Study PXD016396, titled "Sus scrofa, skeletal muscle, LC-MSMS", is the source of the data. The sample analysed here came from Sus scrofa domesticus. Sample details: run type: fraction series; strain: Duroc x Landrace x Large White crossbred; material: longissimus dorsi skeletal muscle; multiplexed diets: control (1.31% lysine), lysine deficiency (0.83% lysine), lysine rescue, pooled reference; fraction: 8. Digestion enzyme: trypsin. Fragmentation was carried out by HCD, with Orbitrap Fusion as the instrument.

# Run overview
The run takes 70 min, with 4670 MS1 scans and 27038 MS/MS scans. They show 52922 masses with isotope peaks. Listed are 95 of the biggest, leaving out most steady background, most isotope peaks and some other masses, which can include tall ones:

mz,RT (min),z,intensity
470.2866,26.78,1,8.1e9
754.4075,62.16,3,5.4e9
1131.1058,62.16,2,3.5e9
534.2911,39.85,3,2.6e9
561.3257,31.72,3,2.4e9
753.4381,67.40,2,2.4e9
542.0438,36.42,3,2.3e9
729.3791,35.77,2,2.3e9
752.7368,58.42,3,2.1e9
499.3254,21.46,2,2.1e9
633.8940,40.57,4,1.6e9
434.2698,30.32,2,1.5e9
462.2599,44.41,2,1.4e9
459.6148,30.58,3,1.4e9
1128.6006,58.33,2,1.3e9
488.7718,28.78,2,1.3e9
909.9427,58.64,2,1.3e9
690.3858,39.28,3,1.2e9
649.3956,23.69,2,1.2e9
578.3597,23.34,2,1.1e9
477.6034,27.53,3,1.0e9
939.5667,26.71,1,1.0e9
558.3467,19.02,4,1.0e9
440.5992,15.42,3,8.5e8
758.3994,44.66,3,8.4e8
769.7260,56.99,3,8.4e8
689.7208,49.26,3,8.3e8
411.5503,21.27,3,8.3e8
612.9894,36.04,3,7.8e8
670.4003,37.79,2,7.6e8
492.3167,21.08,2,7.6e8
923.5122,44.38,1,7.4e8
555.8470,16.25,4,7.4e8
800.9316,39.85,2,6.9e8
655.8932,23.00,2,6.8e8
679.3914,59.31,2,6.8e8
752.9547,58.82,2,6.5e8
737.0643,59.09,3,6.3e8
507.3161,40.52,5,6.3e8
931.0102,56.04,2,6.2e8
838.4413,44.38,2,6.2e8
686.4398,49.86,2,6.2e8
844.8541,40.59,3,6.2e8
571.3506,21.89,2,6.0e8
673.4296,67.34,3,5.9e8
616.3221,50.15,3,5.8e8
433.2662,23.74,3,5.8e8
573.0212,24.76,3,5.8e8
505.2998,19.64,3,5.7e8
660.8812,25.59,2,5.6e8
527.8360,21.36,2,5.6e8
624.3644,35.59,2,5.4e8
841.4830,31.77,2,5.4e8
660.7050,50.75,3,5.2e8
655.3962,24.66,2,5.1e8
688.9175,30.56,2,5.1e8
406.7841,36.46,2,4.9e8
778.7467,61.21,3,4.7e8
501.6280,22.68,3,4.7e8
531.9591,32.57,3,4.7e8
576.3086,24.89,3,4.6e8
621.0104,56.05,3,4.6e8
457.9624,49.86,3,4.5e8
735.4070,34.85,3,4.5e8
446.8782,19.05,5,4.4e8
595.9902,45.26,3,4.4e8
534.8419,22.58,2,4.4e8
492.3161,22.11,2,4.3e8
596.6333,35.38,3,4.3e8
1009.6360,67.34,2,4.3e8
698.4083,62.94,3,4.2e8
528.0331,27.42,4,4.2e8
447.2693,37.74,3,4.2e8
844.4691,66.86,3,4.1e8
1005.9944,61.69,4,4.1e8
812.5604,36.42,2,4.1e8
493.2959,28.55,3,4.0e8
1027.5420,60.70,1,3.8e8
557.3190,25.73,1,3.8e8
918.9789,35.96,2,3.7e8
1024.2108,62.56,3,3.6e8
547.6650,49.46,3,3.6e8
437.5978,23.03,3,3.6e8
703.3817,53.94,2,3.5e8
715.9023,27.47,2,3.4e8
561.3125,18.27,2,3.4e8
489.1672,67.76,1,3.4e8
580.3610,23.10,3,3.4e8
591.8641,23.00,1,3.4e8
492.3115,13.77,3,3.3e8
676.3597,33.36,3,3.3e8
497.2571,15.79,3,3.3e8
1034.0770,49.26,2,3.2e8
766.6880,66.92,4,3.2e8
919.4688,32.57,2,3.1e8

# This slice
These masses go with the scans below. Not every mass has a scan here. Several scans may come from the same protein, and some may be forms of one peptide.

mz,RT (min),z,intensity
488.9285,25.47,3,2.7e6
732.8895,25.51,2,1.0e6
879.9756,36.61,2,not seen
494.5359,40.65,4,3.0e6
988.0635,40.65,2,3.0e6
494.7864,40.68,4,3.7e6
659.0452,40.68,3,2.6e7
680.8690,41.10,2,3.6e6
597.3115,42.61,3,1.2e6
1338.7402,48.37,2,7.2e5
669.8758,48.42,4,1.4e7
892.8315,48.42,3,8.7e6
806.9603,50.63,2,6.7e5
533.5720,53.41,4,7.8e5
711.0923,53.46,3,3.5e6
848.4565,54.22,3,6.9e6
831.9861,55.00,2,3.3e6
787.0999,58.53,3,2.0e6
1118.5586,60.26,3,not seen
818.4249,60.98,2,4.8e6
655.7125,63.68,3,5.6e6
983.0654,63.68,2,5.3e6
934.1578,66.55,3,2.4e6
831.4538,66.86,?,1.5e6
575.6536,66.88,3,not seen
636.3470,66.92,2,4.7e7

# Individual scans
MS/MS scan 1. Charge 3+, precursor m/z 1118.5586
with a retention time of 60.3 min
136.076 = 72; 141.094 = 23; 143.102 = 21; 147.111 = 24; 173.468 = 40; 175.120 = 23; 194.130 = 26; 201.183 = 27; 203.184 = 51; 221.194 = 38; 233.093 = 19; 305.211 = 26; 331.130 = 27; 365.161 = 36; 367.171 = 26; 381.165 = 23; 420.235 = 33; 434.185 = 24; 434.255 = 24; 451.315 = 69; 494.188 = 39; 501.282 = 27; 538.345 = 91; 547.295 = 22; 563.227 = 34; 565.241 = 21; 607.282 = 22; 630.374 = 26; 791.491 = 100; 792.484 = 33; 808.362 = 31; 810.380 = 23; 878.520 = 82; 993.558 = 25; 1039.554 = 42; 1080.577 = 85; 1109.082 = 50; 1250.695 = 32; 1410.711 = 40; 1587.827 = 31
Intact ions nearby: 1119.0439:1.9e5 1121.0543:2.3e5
Fragment matches: -
Rank 1: unidentified

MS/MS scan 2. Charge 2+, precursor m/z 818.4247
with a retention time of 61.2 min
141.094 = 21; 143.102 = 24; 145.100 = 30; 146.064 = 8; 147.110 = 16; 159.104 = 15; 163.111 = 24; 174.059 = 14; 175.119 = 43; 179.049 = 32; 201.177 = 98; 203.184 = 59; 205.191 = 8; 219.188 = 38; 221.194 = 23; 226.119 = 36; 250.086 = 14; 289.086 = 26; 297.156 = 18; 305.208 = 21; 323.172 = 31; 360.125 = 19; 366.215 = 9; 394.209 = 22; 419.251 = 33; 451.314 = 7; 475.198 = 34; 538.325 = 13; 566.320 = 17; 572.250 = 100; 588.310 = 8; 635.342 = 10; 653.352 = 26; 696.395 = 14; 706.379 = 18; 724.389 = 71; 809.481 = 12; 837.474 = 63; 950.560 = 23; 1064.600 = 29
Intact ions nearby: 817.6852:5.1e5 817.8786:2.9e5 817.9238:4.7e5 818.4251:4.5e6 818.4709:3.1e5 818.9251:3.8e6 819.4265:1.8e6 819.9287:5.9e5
Fragment matches:
* 572.250 = y5
* 724.389 = b4
* 837.474 = b5
* 226.119 = internal PQ
* 475.198 = y4
* 419.251 = b1
* 179.049 = y1
* 323.172 = internal PPQ
* 1064.600 = b7
* 653.352 = b3
* 950.560 = b6
* 394.209 = internal PPQA
* 706.379 = b4-H2O
* 297.156 = internal PQA
* 566.320 = b2
* 696.395 = a4
* 250.086 = y2
* 538.325 = a2
* 809.481 = a5
* 635.342 = b3-H2O
Rank 1: [iTRAQ8plex]-NFSAIINPPQAC[Carbamidomethyl]
Chance of being right: 99%

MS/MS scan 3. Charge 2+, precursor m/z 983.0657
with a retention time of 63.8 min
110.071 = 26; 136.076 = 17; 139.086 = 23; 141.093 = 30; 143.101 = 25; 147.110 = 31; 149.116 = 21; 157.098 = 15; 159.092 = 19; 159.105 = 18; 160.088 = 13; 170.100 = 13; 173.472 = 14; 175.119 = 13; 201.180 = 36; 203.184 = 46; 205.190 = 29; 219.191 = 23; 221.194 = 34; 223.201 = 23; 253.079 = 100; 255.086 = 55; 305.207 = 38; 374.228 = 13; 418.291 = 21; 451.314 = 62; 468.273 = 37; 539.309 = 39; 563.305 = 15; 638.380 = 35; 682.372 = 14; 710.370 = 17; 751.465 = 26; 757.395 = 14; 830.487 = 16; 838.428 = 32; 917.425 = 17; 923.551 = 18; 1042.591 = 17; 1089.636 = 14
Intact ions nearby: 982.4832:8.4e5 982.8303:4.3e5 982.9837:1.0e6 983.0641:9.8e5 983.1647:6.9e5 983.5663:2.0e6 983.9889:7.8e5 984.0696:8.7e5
Fragment matches:
* 451.314 = y1
* 539.309 = b2
* 468.273 = b1
* 638.380 = b3
* 751.465 = b4
* 923.551 = y5
* 136.076 = imm. Y
* 1042.591 = b6
Rank 1: [iTRAQ8plex]-YAVLYQPLFDK[iTRAQ8plex]
Chance of being right: 99%

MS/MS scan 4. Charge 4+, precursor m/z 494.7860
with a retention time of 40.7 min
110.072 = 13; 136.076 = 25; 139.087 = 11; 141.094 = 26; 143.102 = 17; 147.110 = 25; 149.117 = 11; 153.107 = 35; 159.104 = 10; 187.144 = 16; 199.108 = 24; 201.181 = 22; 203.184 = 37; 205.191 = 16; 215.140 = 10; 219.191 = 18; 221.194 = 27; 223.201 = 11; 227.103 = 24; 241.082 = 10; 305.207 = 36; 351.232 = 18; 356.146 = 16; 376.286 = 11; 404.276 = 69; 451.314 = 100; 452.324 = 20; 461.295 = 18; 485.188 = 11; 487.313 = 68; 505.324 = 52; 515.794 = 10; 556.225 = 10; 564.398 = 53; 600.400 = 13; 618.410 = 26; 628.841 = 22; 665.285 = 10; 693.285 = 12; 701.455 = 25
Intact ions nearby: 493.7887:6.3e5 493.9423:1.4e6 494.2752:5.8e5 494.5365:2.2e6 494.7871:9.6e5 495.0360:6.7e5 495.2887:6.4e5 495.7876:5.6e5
Fragment matches:
* 451.314 = y1
* 404.276 = b1
* 487.313 = b2-H2O
* 564.398 = y2
* 505.324 = b2
* 618.410 = b3
* 701.455 = y3
* 227.103 = internal PE
* 199.108 = internal TP
* 628.841 = y8(2+)
* 351.232 = y3(2+)
* 110.072 = imm. H
* 600.400 = b3-H2O
* 485.188 = internal PEEE
* 376.286 = a1
* 515.794 = y6(2+)
Rank 1: [iTRAQ8plex]-VTLTPEEEAHLK[iTRAQ8plex] picked at isotope +1
Chance of being right: 99%

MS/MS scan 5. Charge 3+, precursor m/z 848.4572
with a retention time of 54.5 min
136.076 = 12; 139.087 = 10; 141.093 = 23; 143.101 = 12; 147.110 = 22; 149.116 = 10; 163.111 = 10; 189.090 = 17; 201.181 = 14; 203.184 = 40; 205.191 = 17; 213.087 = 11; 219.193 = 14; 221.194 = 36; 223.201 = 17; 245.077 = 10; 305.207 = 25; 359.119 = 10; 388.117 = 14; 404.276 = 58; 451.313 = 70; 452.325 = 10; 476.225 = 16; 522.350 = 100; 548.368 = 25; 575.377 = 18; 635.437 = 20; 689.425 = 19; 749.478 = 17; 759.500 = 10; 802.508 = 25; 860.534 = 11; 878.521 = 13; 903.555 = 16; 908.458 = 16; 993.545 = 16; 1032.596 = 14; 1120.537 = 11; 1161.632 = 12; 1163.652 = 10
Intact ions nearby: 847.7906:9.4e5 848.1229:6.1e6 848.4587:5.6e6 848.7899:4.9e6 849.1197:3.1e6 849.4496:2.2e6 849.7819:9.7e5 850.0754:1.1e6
Fragment matches: -
Rank 1: no reliable match

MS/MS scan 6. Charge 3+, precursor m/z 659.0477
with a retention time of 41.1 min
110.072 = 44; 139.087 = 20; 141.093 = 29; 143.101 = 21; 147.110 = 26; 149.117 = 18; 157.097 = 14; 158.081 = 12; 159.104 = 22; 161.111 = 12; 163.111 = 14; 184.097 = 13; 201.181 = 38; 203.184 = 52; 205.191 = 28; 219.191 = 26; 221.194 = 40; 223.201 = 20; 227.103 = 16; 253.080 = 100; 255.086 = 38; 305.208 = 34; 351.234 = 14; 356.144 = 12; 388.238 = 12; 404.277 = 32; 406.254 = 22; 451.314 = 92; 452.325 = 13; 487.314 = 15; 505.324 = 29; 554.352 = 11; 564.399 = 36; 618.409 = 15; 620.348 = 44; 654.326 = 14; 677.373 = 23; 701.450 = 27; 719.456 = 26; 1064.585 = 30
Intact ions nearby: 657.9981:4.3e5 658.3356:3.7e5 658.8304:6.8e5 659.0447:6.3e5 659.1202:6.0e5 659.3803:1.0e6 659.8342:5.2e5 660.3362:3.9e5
Fragment matches:
* 451.314 = y1
* 110.072 = imm. H
* 564.399 = y2
* 305.208 = cleaved tag
* 404.277 = b1
* 505.324 = b2
* 701.450 = y3
* 719.456 = b4
* 618.409 = b3
* 487.314 = b2-H2O
* 351.234 = y3(2+)
* 356.144 = internal PEE
Rank 1: [iTRAQ8plex]-VTLTPEEEAHLK[iTRAQ8plex]
Chance of being right: 99%

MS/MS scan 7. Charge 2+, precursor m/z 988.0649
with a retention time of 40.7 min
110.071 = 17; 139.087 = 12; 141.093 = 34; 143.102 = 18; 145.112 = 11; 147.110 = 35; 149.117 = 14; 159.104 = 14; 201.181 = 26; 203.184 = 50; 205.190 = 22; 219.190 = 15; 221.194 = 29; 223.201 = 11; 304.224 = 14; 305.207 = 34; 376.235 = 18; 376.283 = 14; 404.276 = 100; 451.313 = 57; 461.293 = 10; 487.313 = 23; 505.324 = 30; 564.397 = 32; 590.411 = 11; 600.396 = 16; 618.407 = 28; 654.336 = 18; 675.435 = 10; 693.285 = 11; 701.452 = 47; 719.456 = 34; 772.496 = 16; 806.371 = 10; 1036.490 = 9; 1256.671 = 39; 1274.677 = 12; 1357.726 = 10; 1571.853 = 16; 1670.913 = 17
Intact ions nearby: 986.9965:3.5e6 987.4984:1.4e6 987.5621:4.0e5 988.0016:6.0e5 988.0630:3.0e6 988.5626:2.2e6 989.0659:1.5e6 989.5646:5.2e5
Same neutral mass as scan 6, in a different charge state and at about the same time. Shared peaks include that scan's b1, b2, b3, b4, y1, y2 and y3.
Fragment matches:
* 404.276 = b1
* 451.313 = y1
* 701.452 = y3
* 1256.671 = y8
* 719.456 = b4
* 564.397 = y2
* 505.324 = b2
* 618.407 = b3
* 487.313 = b2-H2O
* 110.071 = imm. H
* 1571.853 = y11
* 772.496 = y4
* 600.396 = b3-H2O
* 376.283 = a1
* 1274.677 = b9
* 590.411 = a3
* 1357.726 = y9
Rank 1: [iTRAQ8plex]-VTLTPEEEAHLK[iTRAQ8plex]
Chance of being right: 99%

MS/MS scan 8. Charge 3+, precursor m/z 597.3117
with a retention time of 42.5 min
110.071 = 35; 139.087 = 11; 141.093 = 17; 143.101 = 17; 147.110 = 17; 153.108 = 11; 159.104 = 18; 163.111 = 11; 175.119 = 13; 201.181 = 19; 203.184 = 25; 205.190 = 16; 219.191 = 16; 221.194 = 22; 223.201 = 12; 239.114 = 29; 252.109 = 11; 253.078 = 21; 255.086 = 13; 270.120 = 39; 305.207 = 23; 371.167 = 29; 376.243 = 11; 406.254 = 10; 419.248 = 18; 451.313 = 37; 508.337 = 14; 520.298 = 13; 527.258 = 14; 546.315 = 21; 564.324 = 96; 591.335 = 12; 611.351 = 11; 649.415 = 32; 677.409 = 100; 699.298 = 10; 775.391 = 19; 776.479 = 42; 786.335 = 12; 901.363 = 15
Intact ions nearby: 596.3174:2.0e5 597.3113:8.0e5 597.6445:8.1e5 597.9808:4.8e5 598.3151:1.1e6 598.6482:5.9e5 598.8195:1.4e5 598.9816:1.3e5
Fragment matches: -
Rank 1: unknown

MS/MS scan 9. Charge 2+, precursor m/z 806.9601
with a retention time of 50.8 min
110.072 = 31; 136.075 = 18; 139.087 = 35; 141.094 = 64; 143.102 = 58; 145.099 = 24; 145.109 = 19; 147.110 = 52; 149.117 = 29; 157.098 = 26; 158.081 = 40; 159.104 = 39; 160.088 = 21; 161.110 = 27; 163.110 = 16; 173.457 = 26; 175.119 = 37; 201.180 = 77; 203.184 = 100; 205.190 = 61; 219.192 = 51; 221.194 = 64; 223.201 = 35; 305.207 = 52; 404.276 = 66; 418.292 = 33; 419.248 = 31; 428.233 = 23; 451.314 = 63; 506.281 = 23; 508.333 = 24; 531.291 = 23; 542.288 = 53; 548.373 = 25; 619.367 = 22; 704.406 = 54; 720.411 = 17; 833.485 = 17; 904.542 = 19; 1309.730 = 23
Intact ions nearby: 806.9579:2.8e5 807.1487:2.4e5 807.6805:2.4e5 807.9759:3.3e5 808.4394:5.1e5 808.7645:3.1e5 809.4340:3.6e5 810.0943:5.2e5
Fragment matches:
* 404.276 = b1
* 451.314 = y1
* 704.406 = b3
Rank 1: [iTRAQ8plex]-VWNLANC[Carbamidomethyl]K[iTRAQ8plex]
Chance of being right: 55%
Could also be: [iTRAQ8plex]-VTPQSSNSGK[iTRAQ8plex] 5%; something unlisted 40%
More than one peptide fits the precursor and some of the fragments.

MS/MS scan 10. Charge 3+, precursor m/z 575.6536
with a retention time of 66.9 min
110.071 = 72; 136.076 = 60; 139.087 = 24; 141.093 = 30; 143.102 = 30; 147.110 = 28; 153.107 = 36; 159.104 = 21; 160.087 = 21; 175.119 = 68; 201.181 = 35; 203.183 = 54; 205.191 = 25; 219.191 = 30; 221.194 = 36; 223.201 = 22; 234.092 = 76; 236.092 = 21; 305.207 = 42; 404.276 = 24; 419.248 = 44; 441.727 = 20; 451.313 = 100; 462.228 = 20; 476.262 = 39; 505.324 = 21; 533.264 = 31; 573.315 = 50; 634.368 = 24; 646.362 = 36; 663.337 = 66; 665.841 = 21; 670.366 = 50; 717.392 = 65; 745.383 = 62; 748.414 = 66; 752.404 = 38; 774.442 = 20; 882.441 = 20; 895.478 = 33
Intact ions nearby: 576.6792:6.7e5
Fragment matches:
* 175.119 = y1
* 748.414 = b4
* 717.392 = y7
* 646.362 = y6
* 895.478 = b5
* 533.264 = y5
* 634.368 = b3
* 505.324 = b2
* 462.228 = y4
Rank 1: [iTRAQ8plex]-TVENFIALATGER
Chance of being right: 99%

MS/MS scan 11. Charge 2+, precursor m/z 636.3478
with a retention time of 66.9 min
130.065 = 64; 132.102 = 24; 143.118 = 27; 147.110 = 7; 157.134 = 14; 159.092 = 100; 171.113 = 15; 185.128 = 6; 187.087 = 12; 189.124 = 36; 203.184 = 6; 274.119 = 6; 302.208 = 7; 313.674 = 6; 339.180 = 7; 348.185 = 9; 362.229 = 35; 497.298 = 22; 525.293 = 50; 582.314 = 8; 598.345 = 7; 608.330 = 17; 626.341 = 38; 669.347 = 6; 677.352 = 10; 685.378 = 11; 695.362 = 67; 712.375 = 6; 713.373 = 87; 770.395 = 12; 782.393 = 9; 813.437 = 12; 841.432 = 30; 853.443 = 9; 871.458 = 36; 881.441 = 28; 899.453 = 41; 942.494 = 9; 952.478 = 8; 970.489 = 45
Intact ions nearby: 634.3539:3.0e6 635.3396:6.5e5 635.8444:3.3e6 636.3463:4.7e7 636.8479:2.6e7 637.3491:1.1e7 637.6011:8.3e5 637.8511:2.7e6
Fragment matches:
* 159.092 = imm. W
* 713.373 = b4
* 695.362 = b4-H2O
* 525.293 = b2
* 970.489 = b6
* 899.453 = b5
* 626.341 = b3
* 871.458 = a5
* 189.124 = y2
* 362.229 = b1
* 881.441 = b5-H2O
* 132.102 = y1
* 497.298 = a2
* 608.330 = b3-H2O
* 171.113 = y2-H2O
* 157.134 = internal AI-CO
* 685.378 = a4
* 942.494 = a6
* 952.478 = b6-H2O
* 302.208 = y3
* 598.345 = a3
* 274.119 = internal SW
* 185.128 = internal AI
Rank 1: [iTRAQ8plex]-GYTSWAIGL
Chance of being right: 99%

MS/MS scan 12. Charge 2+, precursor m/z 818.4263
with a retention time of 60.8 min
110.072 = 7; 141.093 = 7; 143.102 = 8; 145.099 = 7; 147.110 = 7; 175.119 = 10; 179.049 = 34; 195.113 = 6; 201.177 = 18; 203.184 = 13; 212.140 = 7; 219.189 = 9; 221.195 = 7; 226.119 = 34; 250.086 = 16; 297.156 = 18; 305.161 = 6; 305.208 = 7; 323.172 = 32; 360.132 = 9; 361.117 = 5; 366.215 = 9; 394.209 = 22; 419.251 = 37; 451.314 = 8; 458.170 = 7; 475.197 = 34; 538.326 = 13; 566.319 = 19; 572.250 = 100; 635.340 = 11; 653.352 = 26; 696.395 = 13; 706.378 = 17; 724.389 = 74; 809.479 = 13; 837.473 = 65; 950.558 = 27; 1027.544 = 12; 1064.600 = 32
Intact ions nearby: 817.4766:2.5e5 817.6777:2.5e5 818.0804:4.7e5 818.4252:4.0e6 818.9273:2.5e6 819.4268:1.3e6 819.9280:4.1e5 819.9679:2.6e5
The same precursor as scan 2 and at about the same time. Recurring here: scan 2's b4, b5, b6, b7, y1, y2, y4 and y5.
Fragment matches:
* 572.250 = y5
* 724.389 = b4
* 837.473 = b5
* 419.251 = b1
* 475.197 = y4
* 179.049 = y1
* 226.119 = internal PQ
* 323.172 = internal PPQ
* 1064.600 = b7
* 950.558 = b6
* 653.352 = b3
* 394.209 = internal PPQA
* 566.319 = b2
* 297.156 = internal PQA
* 706.378 = b4-H2O
* 250.086 = y2
* 696.395 = a4
* 538.326 = a2
* 809.479 = a5
* 635.340 = b3-H2O
* 360.132 = y3-H2O
* 458.170 = y4-NH3
* 195.113 = internal PP
* 361.117 = y3-NH3
Rank 1: [iTRAQ8plex]-NFSAIINPPQAC[Carbamidomethyl]
Chance of being right: 99%

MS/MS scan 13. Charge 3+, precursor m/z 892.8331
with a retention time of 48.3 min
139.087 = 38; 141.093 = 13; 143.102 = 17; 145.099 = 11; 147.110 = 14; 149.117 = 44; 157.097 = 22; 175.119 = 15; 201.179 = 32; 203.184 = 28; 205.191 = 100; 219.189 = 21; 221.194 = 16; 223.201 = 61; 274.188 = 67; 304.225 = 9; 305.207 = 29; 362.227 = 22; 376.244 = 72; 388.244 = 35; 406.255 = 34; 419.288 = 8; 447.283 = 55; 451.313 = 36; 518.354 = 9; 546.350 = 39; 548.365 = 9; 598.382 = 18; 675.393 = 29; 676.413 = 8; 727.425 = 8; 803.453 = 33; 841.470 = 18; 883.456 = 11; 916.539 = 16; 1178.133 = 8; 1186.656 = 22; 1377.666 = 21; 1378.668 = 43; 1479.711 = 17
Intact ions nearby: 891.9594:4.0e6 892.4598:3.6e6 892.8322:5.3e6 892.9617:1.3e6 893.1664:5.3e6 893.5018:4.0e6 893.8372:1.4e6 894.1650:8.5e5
Fragment matches:
* 376.244 = b1
* 447.283 = b2
* 546.350 = b3
* 451.313 = y1
* 803.453 = b5
* 675.393 = b4
* 841.470 = y4
* 598.382 = y2
* 916.539 = b6
* 518.354 = a3
* 419.288 = a2
* 727.425 = y3
Rank 1: [iTRAQ8plex]-AAVEQLTEEQK[iTRAQ8plex]NEFK[iTRAQ8plex]
Chance of being right: 99%

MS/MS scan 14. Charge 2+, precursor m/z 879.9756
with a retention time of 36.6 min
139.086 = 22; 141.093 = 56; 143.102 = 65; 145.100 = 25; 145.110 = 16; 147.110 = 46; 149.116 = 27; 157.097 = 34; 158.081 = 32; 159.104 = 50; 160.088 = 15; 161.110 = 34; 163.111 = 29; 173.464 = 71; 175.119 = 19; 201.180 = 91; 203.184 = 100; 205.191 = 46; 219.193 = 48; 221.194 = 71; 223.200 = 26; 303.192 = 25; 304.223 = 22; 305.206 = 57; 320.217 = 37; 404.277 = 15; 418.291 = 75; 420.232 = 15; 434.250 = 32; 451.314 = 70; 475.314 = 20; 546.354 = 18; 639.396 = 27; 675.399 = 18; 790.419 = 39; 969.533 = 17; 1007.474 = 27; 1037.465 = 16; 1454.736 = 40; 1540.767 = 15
Fragment matches:
* 418.291 = b1
* 451.314 = y1
* 790.419 = b5
* 1007.474 = b7
* 639.396 = y3
* 475.314 = b2
* 546.354 = b3
* 675.399 = b4
* 969.533 = y6
Rank 1: [iTRAQ8plex]-LGAEDGC[Carbamidomethyl]ISTK[iTRAQ8plex]
Chance of being right: 99%

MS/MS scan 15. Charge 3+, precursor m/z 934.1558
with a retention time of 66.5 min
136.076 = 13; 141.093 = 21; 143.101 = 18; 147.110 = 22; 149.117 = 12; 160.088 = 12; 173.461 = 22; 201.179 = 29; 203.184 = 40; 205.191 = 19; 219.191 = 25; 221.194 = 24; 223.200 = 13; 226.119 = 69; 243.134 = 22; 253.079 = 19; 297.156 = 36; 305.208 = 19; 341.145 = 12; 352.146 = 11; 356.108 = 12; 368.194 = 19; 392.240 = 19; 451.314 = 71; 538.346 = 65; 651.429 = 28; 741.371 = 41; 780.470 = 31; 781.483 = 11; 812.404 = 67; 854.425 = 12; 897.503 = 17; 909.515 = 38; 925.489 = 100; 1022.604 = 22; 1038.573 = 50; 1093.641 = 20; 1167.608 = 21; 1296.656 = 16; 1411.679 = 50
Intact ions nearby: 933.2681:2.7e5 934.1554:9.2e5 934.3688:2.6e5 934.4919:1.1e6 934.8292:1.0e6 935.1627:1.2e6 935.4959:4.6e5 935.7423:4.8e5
Fragment matches:
* 925.489 = b6
* 451.314 = y1
* 226.119 = internal PQ
* 812.404 = b5
* 538.346 = y2
* 1038.573 = b7
* 1411.679 = b10
* 741.371 = b4
* 909.515 = y5
* 297.156 = internal PQA
* 780.470 = y4
* 651.429 = y3
* 1022.604 = y6
* 243.134 = internal IE
* 1167.608 = b8
* 1093.641 = y7
* 392.240 = b1
* 1296.656 = b9
* 341.145 = internal DPQ
Rank 1: [iTRAQ8plex]-SFSDALIEEDPQAALEELSK[iTRAQ8plex]
Chance of being right: 99%

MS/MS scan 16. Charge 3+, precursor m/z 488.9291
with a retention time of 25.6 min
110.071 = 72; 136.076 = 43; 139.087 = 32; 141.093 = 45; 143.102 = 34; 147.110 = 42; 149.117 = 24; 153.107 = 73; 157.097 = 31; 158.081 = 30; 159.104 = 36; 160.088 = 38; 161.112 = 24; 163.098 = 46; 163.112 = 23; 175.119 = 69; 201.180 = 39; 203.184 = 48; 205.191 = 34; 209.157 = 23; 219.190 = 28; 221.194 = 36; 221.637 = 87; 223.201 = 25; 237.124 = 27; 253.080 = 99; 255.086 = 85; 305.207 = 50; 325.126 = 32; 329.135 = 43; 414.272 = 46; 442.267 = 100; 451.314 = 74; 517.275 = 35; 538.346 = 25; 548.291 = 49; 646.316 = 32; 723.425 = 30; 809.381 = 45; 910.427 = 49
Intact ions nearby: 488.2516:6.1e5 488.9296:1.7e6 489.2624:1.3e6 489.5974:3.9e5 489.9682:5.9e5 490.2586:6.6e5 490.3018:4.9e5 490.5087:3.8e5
Fragment matches:
* 442.267 = b1
* 221.637 = b1(2+)
* 110.071 = imm. H
* 175.119 = y1
* 910.427 = y7
* 414.272 = a1
* 809.381 = y6
* 136.076 = imm. Y
* 517.275 = y4
* 646.316 = y5
Rank 1: [iTRAQ8plex]-HLTYENVER
Chance of being right: 99%

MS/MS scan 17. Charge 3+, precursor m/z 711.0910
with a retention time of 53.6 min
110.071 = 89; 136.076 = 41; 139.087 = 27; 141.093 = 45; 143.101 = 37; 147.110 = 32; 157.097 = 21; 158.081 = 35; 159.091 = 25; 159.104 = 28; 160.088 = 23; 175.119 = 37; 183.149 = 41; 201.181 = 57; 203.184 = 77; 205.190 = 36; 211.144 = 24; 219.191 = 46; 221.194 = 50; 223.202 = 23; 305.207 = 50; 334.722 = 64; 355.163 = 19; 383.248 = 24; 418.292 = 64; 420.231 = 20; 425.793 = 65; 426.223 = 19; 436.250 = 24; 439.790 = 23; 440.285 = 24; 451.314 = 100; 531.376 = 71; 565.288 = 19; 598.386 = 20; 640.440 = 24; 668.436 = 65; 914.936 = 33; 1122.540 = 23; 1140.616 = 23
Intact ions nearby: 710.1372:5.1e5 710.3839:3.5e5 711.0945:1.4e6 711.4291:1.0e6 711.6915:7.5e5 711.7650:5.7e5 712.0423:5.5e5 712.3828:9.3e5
Fragment matches:
* 451.314 = y1
* 110.071 = imm. H
* 531.376 = b2
* 668.436 = b3
* 334.722 = b3(2+)
* 418.292 = b1
* 383.248 = b4(2+)
* 640.440 = a3
* 1140.616 = y7
* 439.790 = b5(2+)
* 598.386 = y2
Rank 1: [iTRAQ8plex]-LLHPIIPEQSTFK[iTRAQ8plex]
Chance of being right: 99%

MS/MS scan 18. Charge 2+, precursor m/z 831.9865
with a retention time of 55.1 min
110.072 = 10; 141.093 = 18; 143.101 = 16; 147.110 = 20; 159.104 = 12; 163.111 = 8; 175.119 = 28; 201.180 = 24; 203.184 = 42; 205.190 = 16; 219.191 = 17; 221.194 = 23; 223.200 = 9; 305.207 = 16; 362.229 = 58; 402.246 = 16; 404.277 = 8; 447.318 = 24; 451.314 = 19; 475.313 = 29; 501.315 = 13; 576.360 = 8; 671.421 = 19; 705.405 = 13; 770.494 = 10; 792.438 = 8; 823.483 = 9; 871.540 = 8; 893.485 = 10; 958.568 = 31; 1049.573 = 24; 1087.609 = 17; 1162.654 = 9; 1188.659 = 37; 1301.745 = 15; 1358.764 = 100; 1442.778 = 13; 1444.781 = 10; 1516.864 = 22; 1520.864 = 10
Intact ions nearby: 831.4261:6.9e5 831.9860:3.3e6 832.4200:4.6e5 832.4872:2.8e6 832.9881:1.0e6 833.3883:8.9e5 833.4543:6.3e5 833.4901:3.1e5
Fragment matches: -
Rank 1: unidentified

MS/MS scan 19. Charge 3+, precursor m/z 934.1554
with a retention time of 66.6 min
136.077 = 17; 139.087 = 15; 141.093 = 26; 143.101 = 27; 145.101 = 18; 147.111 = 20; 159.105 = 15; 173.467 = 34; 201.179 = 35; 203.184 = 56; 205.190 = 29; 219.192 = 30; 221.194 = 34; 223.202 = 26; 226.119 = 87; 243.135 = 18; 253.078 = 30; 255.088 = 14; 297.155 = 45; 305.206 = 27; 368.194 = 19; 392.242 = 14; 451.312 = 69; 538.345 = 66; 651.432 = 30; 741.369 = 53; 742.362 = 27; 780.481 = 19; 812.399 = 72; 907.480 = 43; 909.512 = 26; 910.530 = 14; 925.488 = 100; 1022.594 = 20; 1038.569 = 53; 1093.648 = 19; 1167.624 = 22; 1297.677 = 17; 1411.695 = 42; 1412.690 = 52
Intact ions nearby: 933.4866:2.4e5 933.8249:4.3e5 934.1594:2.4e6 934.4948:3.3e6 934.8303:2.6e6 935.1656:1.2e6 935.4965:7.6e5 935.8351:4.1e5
The same precursor as scan 15 and at about the same time. Shared peaks include that scan's b10, y1, y2, y3, y4, y5, y6 and y7.
Fragment matches:
* 925.488 = b6
* 226.119 = internal PQ
* 812.399 = b5
* 451.312 = y1
* 538.345 = y2
* 741.369 = b4
* 1038.569 = b7
* 1412.690 = b10 M+1
* 297.155 = internal PQA
* 907.480 = b6-H2O
* 1411.695 = b10
* 651.432 = y3
* 909.512 = y5
* 1167.624 = b8
* 1022.594 = y6
* 1093.648 = y7
* 780.481 = y4
* 392.242 = b1
Rank 1: [iTRAQ8plex]-SFSDALIEEDPQAALEELSK[iTRAQ8plex]
Chance of being right: 99%

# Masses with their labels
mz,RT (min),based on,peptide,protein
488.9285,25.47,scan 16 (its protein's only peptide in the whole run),[iTRAQ8plex]-HLTYENVER,RAB11A (rests on one peptide)
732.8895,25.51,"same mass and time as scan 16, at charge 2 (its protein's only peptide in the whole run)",[iTRAQ8plex]-HLTYENVER,RAB11A (rests on one peptide)
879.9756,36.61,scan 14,[iTRAQ8plex]-LGAEDGC[Carbamidomethyl]ISTK[iTRAQ8plex],TNNC1
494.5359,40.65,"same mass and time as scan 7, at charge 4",[iTRAQ8plex]-VTLTPEEEAHLK[iTRAQ8plex],LDHA
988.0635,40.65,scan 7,[iTRAQ8plex]-VTLTPEEEAHLK[iTRAQ8plex],LDHA
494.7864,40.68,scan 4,[iTRAQ8plex]-VTLTPEEEAHLK[iTRAQ8plex] picked at isotope +1,LDHA
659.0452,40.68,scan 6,[iTRAQ8plex]-VTLTPEEEAHLK[iTRAQ8plex],LDHA
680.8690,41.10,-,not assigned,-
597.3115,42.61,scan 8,not assigned,-
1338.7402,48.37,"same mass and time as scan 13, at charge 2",[iTRAQ8plex]-AAVEQLTEEQK[iTRAQ8plex]NEFK[iTRAQ8plex],TNNC1
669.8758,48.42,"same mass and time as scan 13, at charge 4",[iTRAQ8plex]-AAVEQLTEEQK[iTRAQ8plex]NEFK[iTRAQ8plex],TNNC1
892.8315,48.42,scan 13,[iTRAQ8plex]-AAVEQLTEEQK[iTRAQ8plex]NEFK[iTRAQ8plex],TNNC1
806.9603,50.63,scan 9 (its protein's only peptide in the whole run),[iTRAQ8plex]-VWNLANC[Carbamidomethyl]K[iTRAQ8plex] (uncertain),"RACK1, if the peptide is right (rests on one peptide)"
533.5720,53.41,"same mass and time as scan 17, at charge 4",[iTRAQ8plex]-LLHPIIPEQSTFK[iTRAQ8plex],SUGT1
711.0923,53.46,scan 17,[iTRAQ8plex]-LLHPIIPEQSTFK[iTRAQ8plex],SUGT1
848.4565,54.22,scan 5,not assigned,-
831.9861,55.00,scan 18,not assigned,-
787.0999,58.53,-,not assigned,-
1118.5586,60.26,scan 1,not assigned,-
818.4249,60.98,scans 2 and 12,[iTRAQ8plex]-NFSAIINPPQAC[Carbamidomethyl],Acetyltransferase component of pyruvate dehydrogenase complex (A0A8D2A4H4)
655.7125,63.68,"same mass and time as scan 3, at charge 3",[iTRAQ8plex]-YAVLYQPLFDK[iTRAQ8plex],NAP1L1
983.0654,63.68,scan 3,[iTRAQ8plex]-YAVLYQPLFDK[iTRAQ8plex],NAP1L1
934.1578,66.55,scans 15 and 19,[iTRAQ8plex]-SFSDALIEEDPQAALEELSK[iTRAQ8plex],SUGT1
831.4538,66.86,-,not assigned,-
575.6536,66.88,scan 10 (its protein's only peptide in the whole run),[iTRAQ8plex]-TVENFIALATGER,Peptidyl-prolyl cis-trans isomerase (A0A8D0RNV9) (rests on one peptide)
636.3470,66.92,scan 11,[iTRAQ8plex]-GYTSWAIGL,LDHA (or a close relative)

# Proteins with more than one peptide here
- Scans 4, 6, 7 and 11: 2 peptides of L-lactate dehydrogenase A chain (LDHA, P00339). These scans cover residues 246-254 and 306-317 of its 332 residues. 1 of the peptides could also come from a close relative.
- Scans 13 and 14: 2 peptides of Troponin C, slow skeletal and cardiac muscles (TNNC1, P63317). These scans cover residues 7-21 and 29-39 of its 161 residues.
- Scans 15, 17 and 19: 2 peptides of Protein SGT1 homolog (SUGT1, A0A8D1T5E0). These scans cover residues 17-36 and 196-208 of its 337 residues.